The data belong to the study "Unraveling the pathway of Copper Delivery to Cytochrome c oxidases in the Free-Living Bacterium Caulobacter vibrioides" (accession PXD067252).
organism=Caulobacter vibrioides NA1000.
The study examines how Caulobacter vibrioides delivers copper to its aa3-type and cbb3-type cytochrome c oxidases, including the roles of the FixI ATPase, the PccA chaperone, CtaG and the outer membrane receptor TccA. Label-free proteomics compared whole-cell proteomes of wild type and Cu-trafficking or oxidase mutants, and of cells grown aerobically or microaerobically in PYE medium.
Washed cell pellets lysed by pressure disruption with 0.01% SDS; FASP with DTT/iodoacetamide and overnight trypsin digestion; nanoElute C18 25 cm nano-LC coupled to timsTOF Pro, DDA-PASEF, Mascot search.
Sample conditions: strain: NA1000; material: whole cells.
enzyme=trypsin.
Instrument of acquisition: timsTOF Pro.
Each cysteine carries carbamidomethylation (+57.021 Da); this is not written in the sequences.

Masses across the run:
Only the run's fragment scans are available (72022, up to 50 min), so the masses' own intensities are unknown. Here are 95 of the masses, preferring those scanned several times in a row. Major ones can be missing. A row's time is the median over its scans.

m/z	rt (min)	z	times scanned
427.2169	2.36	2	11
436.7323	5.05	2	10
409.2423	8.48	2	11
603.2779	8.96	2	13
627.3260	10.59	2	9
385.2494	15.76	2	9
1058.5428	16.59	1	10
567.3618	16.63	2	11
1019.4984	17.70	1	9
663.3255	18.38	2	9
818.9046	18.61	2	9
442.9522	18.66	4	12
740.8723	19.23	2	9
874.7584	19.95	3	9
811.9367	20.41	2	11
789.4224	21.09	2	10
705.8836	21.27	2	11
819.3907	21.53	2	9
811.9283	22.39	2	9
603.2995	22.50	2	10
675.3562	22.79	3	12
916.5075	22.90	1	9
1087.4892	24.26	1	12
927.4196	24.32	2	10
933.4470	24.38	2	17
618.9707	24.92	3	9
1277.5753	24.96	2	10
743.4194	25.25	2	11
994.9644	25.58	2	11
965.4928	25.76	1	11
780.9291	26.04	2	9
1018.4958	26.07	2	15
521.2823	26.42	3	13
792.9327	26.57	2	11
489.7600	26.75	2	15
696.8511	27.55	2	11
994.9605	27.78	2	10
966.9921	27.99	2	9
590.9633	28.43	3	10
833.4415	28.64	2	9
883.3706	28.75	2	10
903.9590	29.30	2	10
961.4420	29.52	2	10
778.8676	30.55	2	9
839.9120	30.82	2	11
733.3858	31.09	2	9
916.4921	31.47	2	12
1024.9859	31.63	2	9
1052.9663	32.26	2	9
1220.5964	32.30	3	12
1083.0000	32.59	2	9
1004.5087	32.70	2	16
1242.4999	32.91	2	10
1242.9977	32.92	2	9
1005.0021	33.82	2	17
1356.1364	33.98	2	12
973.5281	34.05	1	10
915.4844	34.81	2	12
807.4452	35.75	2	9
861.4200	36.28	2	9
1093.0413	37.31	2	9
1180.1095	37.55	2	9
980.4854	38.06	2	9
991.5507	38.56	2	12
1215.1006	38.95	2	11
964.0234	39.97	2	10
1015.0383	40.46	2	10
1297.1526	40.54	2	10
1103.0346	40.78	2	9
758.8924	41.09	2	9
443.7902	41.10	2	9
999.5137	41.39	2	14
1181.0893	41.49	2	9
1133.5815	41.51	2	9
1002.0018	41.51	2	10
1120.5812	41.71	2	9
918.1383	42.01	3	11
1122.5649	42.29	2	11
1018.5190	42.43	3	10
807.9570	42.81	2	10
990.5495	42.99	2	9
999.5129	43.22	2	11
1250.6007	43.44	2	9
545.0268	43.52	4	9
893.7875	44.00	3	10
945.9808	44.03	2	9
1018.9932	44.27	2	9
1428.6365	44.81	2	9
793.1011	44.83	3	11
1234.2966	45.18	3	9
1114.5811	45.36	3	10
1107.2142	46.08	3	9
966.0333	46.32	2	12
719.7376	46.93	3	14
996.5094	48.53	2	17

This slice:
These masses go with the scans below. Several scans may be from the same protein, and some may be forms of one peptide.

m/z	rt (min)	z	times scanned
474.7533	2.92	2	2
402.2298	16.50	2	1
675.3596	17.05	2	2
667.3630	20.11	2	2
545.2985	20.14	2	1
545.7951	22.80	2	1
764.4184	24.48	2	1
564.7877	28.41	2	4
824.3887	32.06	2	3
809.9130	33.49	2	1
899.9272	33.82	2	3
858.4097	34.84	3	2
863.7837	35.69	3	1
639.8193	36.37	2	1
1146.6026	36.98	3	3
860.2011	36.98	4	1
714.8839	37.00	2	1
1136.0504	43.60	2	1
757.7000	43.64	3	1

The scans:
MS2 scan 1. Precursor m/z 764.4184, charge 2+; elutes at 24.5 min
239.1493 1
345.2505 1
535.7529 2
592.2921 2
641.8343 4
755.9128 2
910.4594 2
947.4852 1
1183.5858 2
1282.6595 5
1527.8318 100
Fragment ions: y3 at 345.2505, y8 at 947.4852, b8 at 910.4594, b9++ at 535.7529, b10 at 1183.5858, b10++ at 592.2921, b11 at 1282.6595, b11++ at 641.8343, b2-NH3 at 239.1493, prec-NH3++ at 755.9128, prec at 1527.8318
ID: VRPVENTNCLVVK, probability 0.90
From: Lipoprotein (CCNA_03313, A0A0H3CC11)

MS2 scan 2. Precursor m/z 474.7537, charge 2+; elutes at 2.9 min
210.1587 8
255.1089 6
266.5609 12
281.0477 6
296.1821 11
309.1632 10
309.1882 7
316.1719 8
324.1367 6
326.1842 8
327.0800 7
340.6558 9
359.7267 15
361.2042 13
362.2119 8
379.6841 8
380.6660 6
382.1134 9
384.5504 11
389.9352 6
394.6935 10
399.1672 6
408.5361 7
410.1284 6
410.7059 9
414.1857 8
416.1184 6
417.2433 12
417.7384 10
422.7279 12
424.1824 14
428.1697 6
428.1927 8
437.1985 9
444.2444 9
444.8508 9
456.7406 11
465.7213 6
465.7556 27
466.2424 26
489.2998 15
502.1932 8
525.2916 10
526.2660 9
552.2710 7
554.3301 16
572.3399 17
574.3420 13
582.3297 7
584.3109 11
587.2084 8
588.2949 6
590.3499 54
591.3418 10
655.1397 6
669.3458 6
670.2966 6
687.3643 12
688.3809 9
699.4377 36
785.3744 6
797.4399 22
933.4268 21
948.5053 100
Fragment ions: y3 at 361.2042, y4 at 489.2998, y5 at 590.3499, y6++ at 359.7267, y7++ at 417.2433, b5 at 588.2949, b6 at 687.3643, y5-H2O at 572.3399, b6-H2O at 669.3458, b7-NH3 at 785.3744, prec-NH3++ at 466.2424, TKVD internal at 444.2444
ID: DDKTKVDK, probability 0.99
From: Lipoprotein (CCNA_03313, A0A0H3CC11)

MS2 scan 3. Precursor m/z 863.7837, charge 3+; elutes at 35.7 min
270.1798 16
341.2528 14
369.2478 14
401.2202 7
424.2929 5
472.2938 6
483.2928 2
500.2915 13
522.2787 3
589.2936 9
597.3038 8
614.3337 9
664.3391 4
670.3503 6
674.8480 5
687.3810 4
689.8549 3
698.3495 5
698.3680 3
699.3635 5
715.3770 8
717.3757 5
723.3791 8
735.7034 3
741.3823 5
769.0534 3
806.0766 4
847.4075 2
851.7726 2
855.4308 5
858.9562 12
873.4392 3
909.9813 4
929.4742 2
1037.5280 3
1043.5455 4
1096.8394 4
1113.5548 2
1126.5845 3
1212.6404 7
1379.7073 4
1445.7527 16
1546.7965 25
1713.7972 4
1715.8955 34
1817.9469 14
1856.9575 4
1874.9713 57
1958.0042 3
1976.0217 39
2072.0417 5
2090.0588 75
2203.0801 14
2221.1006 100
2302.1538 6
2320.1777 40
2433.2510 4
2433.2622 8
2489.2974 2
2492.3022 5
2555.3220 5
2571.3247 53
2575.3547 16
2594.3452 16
Fragment ions: y7 at 687.3810, y13++ at 674.8480, y14 at 1445.7527, y14++ at 723.3791, y15 at 1546.7965, y17++ at 858.9562, y18 at 1817.9469, y19 at 1874.9713, y20 at 1976.0217, y21 at 2090.0588, y22 at 2221.1006, y23 at 2320.1777, y24 at 2433.2510, b3 at 270.1798, b4 at 369.2478, b5 at 500.2915, b6 at 614.3337, b7 at 715.3770, b9 at 873.4392, b11 at 1043.5455, b14++ at 689.8549, y7-NH3 at 670.3503, y8-NH3 at 741.3823, y19-H2O at 1856.9575, y19-NH3++ at 929.4742, y20-H2O at 1958.0042, y21-H2O at 2072.0417, y22-H2O at 2203.0801, y23-H2O at 2302.1538, b6-NH3 at 597.3038, b7-NH3 at 698.3495, b9-H2O at 855.4308, b12-H2O at 1126.5845, a4 at 341.2528, a5 at 472.2938, GLVM internal at 401.2202
ID: VGLVMNTGTGLTPHPEVQAAVNNAAK, probability 0.99
From: Amidase family protein (CCNA_01384, A0A0H3C7T1)

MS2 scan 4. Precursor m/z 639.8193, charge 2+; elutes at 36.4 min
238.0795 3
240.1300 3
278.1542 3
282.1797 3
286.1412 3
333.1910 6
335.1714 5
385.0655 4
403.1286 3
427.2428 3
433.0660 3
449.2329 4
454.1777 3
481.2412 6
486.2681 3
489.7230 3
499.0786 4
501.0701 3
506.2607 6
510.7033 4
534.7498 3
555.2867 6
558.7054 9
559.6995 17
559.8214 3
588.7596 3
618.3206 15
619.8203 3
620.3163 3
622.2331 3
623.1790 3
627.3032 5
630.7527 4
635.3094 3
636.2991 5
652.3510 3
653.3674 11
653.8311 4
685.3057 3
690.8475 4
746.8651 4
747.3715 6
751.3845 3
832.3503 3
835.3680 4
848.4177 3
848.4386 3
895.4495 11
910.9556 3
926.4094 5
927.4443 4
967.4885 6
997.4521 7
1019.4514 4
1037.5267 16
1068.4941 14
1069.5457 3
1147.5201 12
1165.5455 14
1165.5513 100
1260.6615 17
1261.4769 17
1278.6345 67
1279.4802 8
Fragment ions: y2 at 278.1542, y3 at 335.1714, y6 at 652.3510, y8 at 926.4094, y9 at 997.4521, y10 at 1068.4941, y10++ at 534.7498, y11 at 1165.5513, b3 at 282.1797, b6 at 627.3032, y6-NH3 at 635.3094, b9-NH3 at 927.4443, prec at 1278.6345
ID: IPAANCGLFGMK, probability 0.99
From: Amidase family protein (CCNA_01384, A0A0H3C7T1)

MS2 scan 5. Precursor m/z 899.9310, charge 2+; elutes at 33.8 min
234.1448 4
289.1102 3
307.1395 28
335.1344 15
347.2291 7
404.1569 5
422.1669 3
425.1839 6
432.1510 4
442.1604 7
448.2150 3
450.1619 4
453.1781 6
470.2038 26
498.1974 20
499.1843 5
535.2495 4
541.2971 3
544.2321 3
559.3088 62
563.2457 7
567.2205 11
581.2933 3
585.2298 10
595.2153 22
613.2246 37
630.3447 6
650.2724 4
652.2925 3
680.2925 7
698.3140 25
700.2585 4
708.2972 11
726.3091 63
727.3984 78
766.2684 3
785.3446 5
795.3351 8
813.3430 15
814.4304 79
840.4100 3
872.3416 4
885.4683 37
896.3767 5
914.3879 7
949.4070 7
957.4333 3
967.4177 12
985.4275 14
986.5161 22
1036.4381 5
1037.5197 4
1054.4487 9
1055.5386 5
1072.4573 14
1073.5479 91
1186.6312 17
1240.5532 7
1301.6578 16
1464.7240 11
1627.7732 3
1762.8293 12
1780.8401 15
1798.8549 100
Fragment ions: y2 at 234.1448, y3 at 347.2291, y5 at 559.3088, y6 at 630.3447, y7 at 727.3984, y8 at 814.4304, y9 at 885.4683, y10 at 986.5161, y11 at 1073.5479, y12 at 1186.6312, y13 at 1301.6578, y14 at 1464.7240, y15 at 1627.7732, b4 at 335.1344, b5 at 498.1974, b6 at 613.2246, b7 at 726.3091, b8 at 813.3430, b9 at 914.3879, b10 at 985.4275, b11 at 1072.4573, b13 at 1240.5532, y5-H2O at 541.2971, y11-H2O at 1055.5386, b6-H2O at 595.2153, b7-H2O at 708.2972, b8-H2O at 795.3351, b9-H2O at 896.3767, b10-H2O at 967.4177, b11-H2O at 1054.4487, a4 at 307.1395, a5 at 470.2038, a6 at 585.2298, a7 at 698.3140, a8 at 785.3446, a10 at 957.4333, prec at 1798.8549, YYD internal at 442.1604, GYYD internal at 499.1843, PAPDLS internal at 581.2933
ID: GGGYYDISTASPAPDLSK, probability 0.99
From: Lipoprotein (CCNA_03313, A0A0H3CC11)

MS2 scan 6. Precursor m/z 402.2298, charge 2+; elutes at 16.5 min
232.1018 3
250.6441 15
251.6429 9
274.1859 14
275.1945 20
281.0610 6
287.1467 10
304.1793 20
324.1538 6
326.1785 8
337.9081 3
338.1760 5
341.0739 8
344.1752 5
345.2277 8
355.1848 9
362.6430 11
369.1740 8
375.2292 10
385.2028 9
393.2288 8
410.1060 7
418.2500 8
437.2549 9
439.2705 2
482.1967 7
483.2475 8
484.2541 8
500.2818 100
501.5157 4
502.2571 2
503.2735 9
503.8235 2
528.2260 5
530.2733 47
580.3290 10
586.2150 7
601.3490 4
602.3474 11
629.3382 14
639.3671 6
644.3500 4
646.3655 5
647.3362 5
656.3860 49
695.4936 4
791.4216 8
Fragment ions: nothing assigned
ID: unknown

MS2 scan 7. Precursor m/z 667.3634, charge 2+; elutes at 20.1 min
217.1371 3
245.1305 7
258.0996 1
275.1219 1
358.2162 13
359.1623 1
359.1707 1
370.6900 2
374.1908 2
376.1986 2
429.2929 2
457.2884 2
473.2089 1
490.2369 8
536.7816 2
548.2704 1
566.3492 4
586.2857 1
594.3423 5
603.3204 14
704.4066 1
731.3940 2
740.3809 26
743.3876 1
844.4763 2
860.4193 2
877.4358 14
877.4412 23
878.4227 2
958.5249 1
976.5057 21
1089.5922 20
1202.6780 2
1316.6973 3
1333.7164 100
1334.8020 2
Fragment ions: y3 at 376.1986, y4 at 490.2369, y5 at 603.3204, y6 at 740.3809, y6++ at 370.6900, y7 at 877.4412, y8 at 976.5057, y9 at 1089.5922, y10 at 1202.6780, b2 at 245.1305, b3 at 358.2162, b4 at 457.2884, b5 at 594.3423, b6 at 731.3940, b7 at 844.4763, b8 at 958.5249, b9++ at 536.7816, y3-NH3 at 359.1707, y4-NH3 at 473.2089, y5-NH3 at 586.2857, y7-NH3 at 860.4193, a2 at 217.1371, a5 at 566.3492, prec at 1333.7164, VHH internal at 374.1908
ID: MIIVHHLNNSR, probability 0.99
From: glutathione transferase (CCNA_02936, A0A0H3CAC6)

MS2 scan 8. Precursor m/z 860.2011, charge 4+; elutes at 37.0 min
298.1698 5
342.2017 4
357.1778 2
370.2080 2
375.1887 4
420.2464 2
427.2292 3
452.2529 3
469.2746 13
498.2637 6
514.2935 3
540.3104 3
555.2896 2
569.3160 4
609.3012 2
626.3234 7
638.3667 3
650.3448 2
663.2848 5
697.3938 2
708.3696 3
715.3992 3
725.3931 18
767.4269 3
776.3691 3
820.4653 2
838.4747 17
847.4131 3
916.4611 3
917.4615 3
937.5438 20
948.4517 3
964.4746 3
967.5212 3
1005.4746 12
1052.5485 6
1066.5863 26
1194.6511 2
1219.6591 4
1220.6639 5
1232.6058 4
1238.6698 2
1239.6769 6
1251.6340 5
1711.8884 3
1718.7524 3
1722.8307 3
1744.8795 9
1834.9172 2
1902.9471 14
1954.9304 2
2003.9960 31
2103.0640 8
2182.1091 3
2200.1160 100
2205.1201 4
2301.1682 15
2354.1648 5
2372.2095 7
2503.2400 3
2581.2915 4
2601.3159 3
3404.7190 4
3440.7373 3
Fragment ions: y15 at 1744.8795, y16++ at 916.4611, y17 at 1902.9471, y18 at 2003.9960, y19 at 2103.0640, y20 at 2200.1160, y21 at 2301.1682, y22 at 2372.2095, b4 at 370.2080, b5 at 498.2637, b6 at 626.3234, b7 at 725.3931, b8 at 838.4747, b9 at 937.5438, b10 at 1066.5863, b12 at 1238.6698, y20-H2O at 2182.1091, b6-NH3 at 609.3012, b7-NH3 at 708.3696, b8-H2O at 820.4653, b12-H2O at 1220.6639, a7 at 697.3938, IVE internal at 342.2017, AQQV internal at 427.2292, QQVI internal at 469.2746
ID: VAQAQQVIVEATPVTASGCVRPVENTNCLVVK, probability 0.90
From: Lipoprotein (CCNA_03313, A0A0H3CC11)

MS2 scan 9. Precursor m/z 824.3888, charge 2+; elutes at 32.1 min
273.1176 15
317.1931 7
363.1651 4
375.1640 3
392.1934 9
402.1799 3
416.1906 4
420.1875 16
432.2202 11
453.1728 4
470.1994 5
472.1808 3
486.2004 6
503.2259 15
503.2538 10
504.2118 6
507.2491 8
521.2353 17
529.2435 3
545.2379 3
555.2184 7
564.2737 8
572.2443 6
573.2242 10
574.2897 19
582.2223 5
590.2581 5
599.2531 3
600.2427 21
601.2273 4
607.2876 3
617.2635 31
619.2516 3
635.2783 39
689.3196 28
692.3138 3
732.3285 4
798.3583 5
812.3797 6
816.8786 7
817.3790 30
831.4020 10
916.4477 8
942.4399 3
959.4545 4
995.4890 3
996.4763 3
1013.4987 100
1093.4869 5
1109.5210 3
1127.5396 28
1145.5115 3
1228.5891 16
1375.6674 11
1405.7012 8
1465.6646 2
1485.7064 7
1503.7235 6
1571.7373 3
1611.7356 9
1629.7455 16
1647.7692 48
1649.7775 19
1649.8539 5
Fragment ions: y3 at 317.1931, y4 at 432.2202, y5 at 503.2538, y6 at 574.2897, y7 at 689.3196, y8 at 817.3790, y9 at 916.4477, y10 at 1013.4987, y10++ at 507.2491, y11 at 1127.5396, y11++ at 564.2737, y12 at 1228.5891, y13 at 1375.6674, y14 at 1503.7235, b3 at 273.1176, b4 at 420.1875, b5 at 521.2353, b6 at 635.2783, b7 at 732.3285, b8 at 831.4020, b9 at 959.4545, b11 at 1145.5115, y10-H2O at 995.4890, y10-NH3 at 996.4763, y11-H2O at 1109.5210, y14-H2O at 1485.7064, b4-H2O at 402.1799, b5-H2O at 503.2259, b5-NH3 at 504.2118, b6-H2O at 617.2635, b9-NH3 at 942.4399, a4 at 392.1934, prec at 1647.7692, FTN internal at 363.1651
ID: SGQFTNPVQDAADAAR, probability 0.99
From: Sec-independent protein translocase protein TatB (tatB, B8GX56)

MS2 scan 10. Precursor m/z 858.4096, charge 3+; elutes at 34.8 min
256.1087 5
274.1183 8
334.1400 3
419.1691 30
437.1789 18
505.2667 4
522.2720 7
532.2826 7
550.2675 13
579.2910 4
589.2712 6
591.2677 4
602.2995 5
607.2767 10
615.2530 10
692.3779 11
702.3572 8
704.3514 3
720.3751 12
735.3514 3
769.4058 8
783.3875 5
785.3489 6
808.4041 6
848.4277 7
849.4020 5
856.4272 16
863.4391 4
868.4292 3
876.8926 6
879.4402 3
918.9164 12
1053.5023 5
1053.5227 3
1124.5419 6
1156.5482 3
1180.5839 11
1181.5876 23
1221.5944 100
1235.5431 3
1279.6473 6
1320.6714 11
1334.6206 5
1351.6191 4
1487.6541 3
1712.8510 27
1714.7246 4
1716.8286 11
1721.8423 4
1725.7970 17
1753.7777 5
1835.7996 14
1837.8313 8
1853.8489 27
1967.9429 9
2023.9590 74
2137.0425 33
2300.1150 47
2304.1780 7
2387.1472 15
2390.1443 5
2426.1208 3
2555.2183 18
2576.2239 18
Fragment ions: y4 at 505.2667, y7 at 808.4041, y8 at 879.4402, y10 at 1053.5023, y11 at 1124.5419, y12 at 1221.5944, y13 at 1320.6714, y14++ at 704.3514, y16++ at 783.3875, y17 at 1725.7970, y18 at 1853.8489, y20 at 2023.9590, y21 at 2137.0425, y22 at 2300.1150, y23 at 2387.1472, b2 at 274.1183, b3 at 437.1789, b4 at 550.2675, b6 at 720.3751, b7 at 848.4277, b19 at 1967.9429, b22++ at 1156.5482, y12-H2O++ at 602.2995, y18-NH3++ at 918.9164, b2-H2O at 256.1087, b3-H2O at 419.1691, b5-H2O at 589.2712, b6-H2O at 702.3572, b11-H2O at 1235.5431, b12-H2O at 1334.6206, a4 at 522.2720, a6 at 692.3779
ID: WSYLGIQCGTSVPASSATTTKDDK, probability 0.99
From: Lipoprotein (CCNA_03313, A0A0H3CC11)

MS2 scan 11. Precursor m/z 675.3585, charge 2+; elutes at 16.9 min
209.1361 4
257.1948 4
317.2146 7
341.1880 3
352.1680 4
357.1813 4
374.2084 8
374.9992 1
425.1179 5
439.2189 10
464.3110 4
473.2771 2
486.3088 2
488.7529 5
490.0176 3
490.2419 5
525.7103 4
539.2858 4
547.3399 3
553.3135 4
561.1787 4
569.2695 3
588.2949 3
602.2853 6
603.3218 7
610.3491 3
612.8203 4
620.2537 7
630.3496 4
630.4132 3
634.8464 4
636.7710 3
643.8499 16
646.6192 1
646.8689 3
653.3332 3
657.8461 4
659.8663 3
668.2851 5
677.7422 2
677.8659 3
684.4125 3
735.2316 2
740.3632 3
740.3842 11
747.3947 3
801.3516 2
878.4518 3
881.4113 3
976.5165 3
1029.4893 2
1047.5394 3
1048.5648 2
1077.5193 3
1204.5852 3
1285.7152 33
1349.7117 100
Relative to scan 7, the neutral mass is about 15.99 Da heavier. Shared peaks include scan 7's y4, y5, y6 and y8. Shifted by that mass: scan 7's b3 to 374.2084, b4 to 473.2771, b6 to 747.3947.
Fragment ions: y4 at 490.2419, y5 at 603.3218, y6 at 740.3842, y7++ at 439.2189, y8 at 976.5165, y8++ at 488.7529, b3 at 374.2084, b4 at 473.2771, b5 at 610.3491, b6 at 747.3947, b10++ at 588.2949, prec at 1349.7117
ID: M[+15.9949]IIVHHLNNSR, probability 0.99
From: glutathione transferase (CCNA_02936, A0A0H3CAC6)

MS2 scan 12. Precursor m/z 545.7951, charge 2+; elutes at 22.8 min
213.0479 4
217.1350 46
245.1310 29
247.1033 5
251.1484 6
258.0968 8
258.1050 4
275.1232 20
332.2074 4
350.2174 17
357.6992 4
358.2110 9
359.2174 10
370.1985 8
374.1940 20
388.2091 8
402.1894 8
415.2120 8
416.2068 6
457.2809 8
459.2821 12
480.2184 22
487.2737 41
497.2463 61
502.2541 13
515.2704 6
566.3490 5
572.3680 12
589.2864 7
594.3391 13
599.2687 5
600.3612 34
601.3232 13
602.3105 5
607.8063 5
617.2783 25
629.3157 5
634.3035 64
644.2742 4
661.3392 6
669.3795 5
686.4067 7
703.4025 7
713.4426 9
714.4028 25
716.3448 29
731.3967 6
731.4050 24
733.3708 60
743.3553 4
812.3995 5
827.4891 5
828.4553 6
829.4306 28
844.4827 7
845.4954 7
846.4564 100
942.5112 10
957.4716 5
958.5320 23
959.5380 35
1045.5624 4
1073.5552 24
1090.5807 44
Relative to scan 7, this peptide measures about 243.14 Da lighter. Recurring here: scan 7's b2, b3, b4, b5, b6, b7 and b8. Moved by the same mass: that scan's y4 to 247.1033 (y2 here), y6 to 497.2463 (y4 here), y7 to 634.3035 (y5 here), y8 to 733.3708 (y6 here), y9 to 846.4564 (y7 here).
Fragment ions: y2 at 247.1033, y4 at 497.2463, y5 at 634.3035, y6 at 733.3708, y7 at 846.4564, y8 at 959.5380, b2 at 245.1310, b3 at 358.2110, b4 at 457.2809, b5 at 594.3391, b6 at 731.4050, b7 at 844.4827, b8 at 958.5320, y4-NH3 at 480.2184, y5-NH3 at 617.2783, y6-NH3 at 716.3448, y7-NH3 at 829.4306, y8-NH3 at 942.5112, a2 at 217.1350, a5 at 566.3490, a6 at 703.4025, prec at 1090.5807, HL internal at 251.1484, HH internal at 275.1232, IVH internal at 350.2174, VHH internal at 374.1940, HHL internal at 388.2091, IVHH internal at 487.2737, HHLN internal at 502.2541
ID: MIIVHHLNN, probability 0.99
From: glutathione transferase (CCNA_02936, A0A0H3CAC6)

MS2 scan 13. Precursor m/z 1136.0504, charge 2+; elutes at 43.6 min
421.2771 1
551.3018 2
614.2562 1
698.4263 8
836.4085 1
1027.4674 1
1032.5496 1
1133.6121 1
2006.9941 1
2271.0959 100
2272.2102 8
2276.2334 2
Fragment ions: y6 at 698.4263, y17 at 2006.9941, b4 at 614.2562, b7 at 1027.4674, prec at 2271.0959
ID: YTYWLHYAEGSAMPPLLMK, probability 0.60; none of these, probability 0.40
From: glutathione transferase (CCNA_02936, A0A0H3CAC6), if the peptide is right

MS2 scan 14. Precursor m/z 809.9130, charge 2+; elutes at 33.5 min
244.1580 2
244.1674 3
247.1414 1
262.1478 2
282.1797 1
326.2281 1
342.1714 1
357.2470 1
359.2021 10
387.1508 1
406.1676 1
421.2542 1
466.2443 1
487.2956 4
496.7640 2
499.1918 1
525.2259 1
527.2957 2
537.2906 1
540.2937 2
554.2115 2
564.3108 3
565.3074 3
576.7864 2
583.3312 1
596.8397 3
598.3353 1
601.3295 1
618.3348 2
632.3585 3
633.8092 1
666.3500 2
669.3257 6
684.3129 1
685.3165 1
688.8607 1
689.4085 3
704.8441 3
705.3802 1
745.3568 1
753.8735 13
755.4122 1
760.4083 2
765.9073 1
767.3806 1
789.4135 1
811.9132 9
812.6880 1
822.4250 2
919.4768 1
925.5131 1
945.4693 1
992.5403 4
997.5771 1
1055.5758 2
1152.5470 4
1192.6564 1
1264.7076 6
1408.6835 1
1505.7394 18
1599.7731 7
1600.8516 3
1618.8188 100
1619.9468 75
Relative to scan 4, this peptide measures about 340.19 Da heavier. The peaks in common include scan 4's b3. Moved by the same mass, divided by the ion's charge: scan 4's y2 to 618.3348 (y5 here), y6 to 992.5403 (y9 here), y10 to 1408.6835 (y13 here), y10++ to 704.8441 (y13++ here), y11 to 1505.7394 (y14 here).
Fragment ions: y2 at 262.1478, y3 at 359.2021, y4 at 487.2956, y5 at 618.3348, y7 at 822.4250, y9 at 992.5403, y9++ at 496.7640, y10 at 1152.5470, y10++ at 576.7864, y11++ at 633.8092, y12++ at 669.3257, y13 at 1408.6835, y13++ at 704.8441, y14 at 1505.7394, b3 at 282.1797, b7 at 684.3129, y3-NH3 at 342.1714, prec at 1618.8188
ID: IPAANCGLFGMKPSR, probability 0.99
From: Amidase family protein (CCNA_01384, A0A0H3C7T1)

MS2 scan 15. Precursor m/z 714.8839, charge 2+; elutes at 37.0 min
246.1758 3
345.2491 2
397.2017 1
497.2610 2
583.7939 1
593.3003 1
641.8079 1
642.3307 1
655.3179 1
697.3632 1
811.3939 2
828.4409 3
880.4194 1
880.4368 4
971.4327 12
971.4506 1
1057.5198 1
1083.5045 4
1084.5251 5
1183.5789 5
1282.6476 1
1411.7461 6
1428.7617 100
Compared with scan 1, this peptide measures about 99.07 Da lighter. Recurring here: scan 1's y3. Moved by the same mass: scan 1's b8 to 811.3939 (b7 here), b10 to 1084.5251 (b9 here), b11 to 1183.5789 (b10 here).
Fragment ions: y3 at 345.2491, b6 at 697.3632, b7 at 811.3939, b8 at 971.4327, b9 at 1084.5251, b10 at 1183.5789, b11 at 1282.6476, b7-H2O++ at 397.2017, b10-NH3++ at 583.7939, prec at 1428.7617
ID: RPVENTNCLVVK, probability 0.99
From: Lipoprotein (CCNA_03313, A0A0H3CC11)

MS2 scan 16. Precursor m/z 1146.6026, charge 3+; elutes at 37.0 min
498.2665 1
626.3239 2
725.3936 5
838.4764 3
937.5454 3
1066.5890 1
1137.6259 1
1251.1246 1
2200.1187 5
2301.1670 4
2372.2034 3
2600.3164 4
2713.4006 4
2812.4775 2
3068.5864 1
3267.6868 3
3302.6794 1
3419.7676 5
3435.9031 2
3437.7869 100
Same neutral mass as scan 8, in a different charge state and at about the same time. The peaks in common include that scan's b6, b7, b8, b9, b10, y20, y21 and y22.
Fragment ions: y20 at 2200.1187, y21 at 2301.1670, y22 at 2372.2034, y23++ at 1251.1246, y24 at 2600.3164, y25 at 2713.4006, y26 at 2812.4775, y28 at 3068.5864, y30 at 3267.6868, b5 at 498.2665, b6 at 626.3239, b7 at 725.3936, b8 at 838.4764, b9 at 937.5454, b10 at 1066.5890, b11 at 1137.6259, prec at 3437.7869
ID: VAQAQQVIVEATPVTASGCVRPVENTNCLVVK, probability 0.90
From: Lipoprotein (CCNA_03313, A0A0H3CC11)

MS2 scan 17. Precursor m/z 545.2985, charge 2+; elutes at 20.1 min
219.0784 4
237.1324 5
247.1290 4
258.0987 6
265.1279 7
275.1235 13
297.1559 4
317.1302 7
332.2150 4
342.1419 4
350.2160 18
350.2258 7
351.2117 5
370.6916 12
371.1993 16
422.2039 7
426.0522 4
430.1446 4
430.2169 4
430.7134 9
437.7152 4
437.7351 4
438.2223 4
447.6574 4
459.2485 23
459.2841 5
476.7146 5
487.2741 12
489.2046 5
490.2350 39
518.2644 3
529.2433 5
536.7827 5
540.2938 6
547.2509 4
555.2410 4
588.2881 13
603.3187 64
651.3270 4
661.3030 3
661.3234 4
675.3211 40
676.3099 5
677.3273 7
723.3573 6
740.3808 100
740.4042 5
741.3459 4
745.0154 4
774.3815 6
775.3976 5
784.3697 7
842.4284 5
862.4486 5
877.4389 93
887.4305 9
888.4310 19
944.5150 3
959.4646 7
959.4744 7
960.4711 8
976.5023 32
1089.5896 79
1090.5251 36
Relative to scan 7, this peptide measures about 244.13 Da lighter. Recurring here: scan 7's y4, y5, y6, y6++, y7 and y8. Moved by the same mass: scan 7's b5 to 350.2160 (b3 here), b6 to 487.2741 (b4 here).
Fragment ions: y4 at 490.2350, y5 at 603.3187, y6 at 740.3808, y6++ at 370.6916, y7 at 877.4389, y8 at 976.5023, b3 at 350.2160, b4 at 487.2741, y6-NH3 at 723.3573, y7-H2O++ at 430.2169, y7-NH3++ at 430.7134, y8-NH3 at 959.4744, a4 at 459.2841, prec-NH3++ at 536.7827, prec at 1089.5896, VH internal at 237.1324, HH-CO internal at 247.1290, HH internal at 275.1235, y8-NH3 iso1 at 960.4711
ID: IVHHLNNSR, probability 0.99
From: glutathione transferase (CCNA_02936, A0A0H3CAC6)

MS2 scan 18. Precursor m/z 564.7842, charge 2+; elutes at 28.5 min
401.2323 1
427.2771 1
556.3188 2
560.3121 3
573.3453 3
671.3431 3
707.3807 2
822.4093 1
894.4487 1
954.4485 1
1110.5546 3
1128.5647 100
Fragment ions: y4 at 573.3453, y6++ at 401.2323, b8 at 954.4485, y3-NH3 at 427.2771, y4-NH3 at 556.3188, y5-NH3 at 671.3431, prec at 1128.5647
ID: [-17.0265]-QSELDELRR, probability 0.90
From: Sec-independent protein translocase protein TatB (tatB, B8GX56)

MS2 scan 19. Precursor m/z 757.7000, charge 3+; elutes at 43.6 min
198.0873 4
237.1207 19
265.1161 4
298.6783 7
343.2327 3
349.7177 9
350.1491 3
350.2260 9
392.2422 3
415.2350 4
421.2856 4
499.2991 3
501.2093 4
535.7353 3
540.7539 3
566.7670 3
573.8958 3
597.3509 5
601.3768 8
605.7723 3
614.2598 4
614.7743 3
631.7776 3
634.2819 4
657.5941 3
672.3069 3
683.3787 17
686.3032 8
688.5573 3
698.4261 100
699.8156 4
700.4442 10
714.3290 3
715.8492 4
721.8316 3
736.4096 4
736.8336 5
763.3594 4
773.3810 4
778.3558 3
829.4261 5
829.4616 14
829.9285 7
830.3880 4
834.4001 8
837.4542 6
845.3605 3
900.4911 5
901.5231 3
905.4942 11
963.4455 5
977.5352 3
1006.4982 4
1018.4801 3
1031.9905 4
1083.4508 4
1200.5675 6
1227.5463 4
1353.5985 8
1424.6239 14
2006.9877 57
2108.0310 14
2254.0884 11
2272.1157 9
Fragment ions: y5 at 601.3768, y6 at 698.4261, y6++ at 349.7177, y7 at 829.4616, y7++ at 415.2350, y8 at 900.4911, y15++ at 829.4261, y17 at 2006.9877, y18 at 2108.0310, b2 at 265.1161, b4 at 614.2598, b9 at 1227.5463, b11++ at 686.3032, b12++ at 721.8316, b8-H2O++ at 540.7539, b11-H2O at 1353.5985, b12-H2O at 1424.6239, a2 at 237.1207, YW internal at 350.1491, HYAE internal at 501.2093, y15++ iso1 at 829.9285
ID: YTYWLHYAEGSAMPPLLMK, probability 0.90
From: glutathione transferase (CCNA_02936, A0A0H3CAC6)

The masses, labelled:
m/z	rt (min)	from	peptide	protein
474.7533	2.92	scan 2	DDKTKVDK	Lipoprotein (A0A0H3CC11)
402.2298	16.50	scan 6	no label	-
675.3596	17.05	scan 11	M[+15.9949]IIVHHLNNSR	glutathione transferase (A0A0H3CAC6)
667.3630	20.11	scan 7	MIIVHHLNNSR	glutathione transferase (A0A0H3CAC6)
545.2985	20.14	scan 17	IVHHLNNSR	glutathione transferase (A0A0H3CAC6)
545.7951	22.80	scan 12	MIIVHHLNN	glutathione transferase (A0A0H3CAC6)
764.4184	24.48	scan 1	VRPVENTNCLVVK	Lipoprotein (A0A0H3CC11)
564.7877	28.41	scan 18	[-17.0265]-QSELDELRR	tatB
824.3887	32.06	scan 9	SGQFTNPVQDAADAAR	tatB
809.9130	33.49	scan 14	IPAANCGLFGMKPSR	Amidase family protein (A0A0H3C7T1)
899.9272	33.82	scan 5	GGGYYDISTASPAPDLSK	Lipoprotein (A0A0H3CC11)
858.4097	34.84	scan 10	WSYLGIQCGTSVPASSATTTKDDK	Lipoprotein (A0A0H3CC11)
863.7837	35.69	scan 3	VGLVMNTGTGLTPHPEVQAAVNNAAK	Amidase family protein (A0A0H3C7T1)
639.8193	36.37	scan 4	IPAANCGLFGMK	Amidase family protein (A0A0H3C7T1)
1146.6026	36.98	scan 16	VAQAQQVIVEATPVTASGCVRPVENTNCLVVK	Lipoprotein (A0A0H3CC11)
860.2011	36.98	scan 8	VAQAQQVIVEATPVTASGCVRPVENTNCLVVK	Lipoprotein (A0A0H3CC11)
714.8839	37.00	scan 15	RPVENTNCLVVK	Lipoprotein (A0A0H3CC11)
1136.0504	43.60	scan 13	YTYWLHYAEGSAMPPLLMK (uncertain)	glutathione transferase (A0A0H3CAC6), if the peptide is right
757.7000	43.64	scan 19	YTYWLHYAEGSAMPPLLMK	glutathione transferase (A0A0H3CAC6)

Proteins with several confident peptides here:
- Scans 1, 2, 5, 8, 10, 15 and 16: 6 peptides of Lipoprotein (CCNA_03313, A0A0H3CC11). These scans cover residues 31-62, 65-82 and 108-136 of its 138 residues.
- Scans 3, 4 and 14: 3 peptides of Amidase family protein (CCNA_01384, A0A0H3C7T1). These scans cover residues 205-219 and 279-304 of its 495 residues.
- Scans 7, 11, 12, 17 and 19: 4 peptides of glutathione transferase (CCNA_02936, A0A0H3CAC6). These scans cover residues 1-11 and 94-112 of its 220 residues. Scan 13 may belong here too.
- Scans 9 and 18: 2 peptides of Sec-independent protein translocase protein TatB (tatB, B8GX56). These scans cover residues 57-65 and 72-87 of its 200 residues.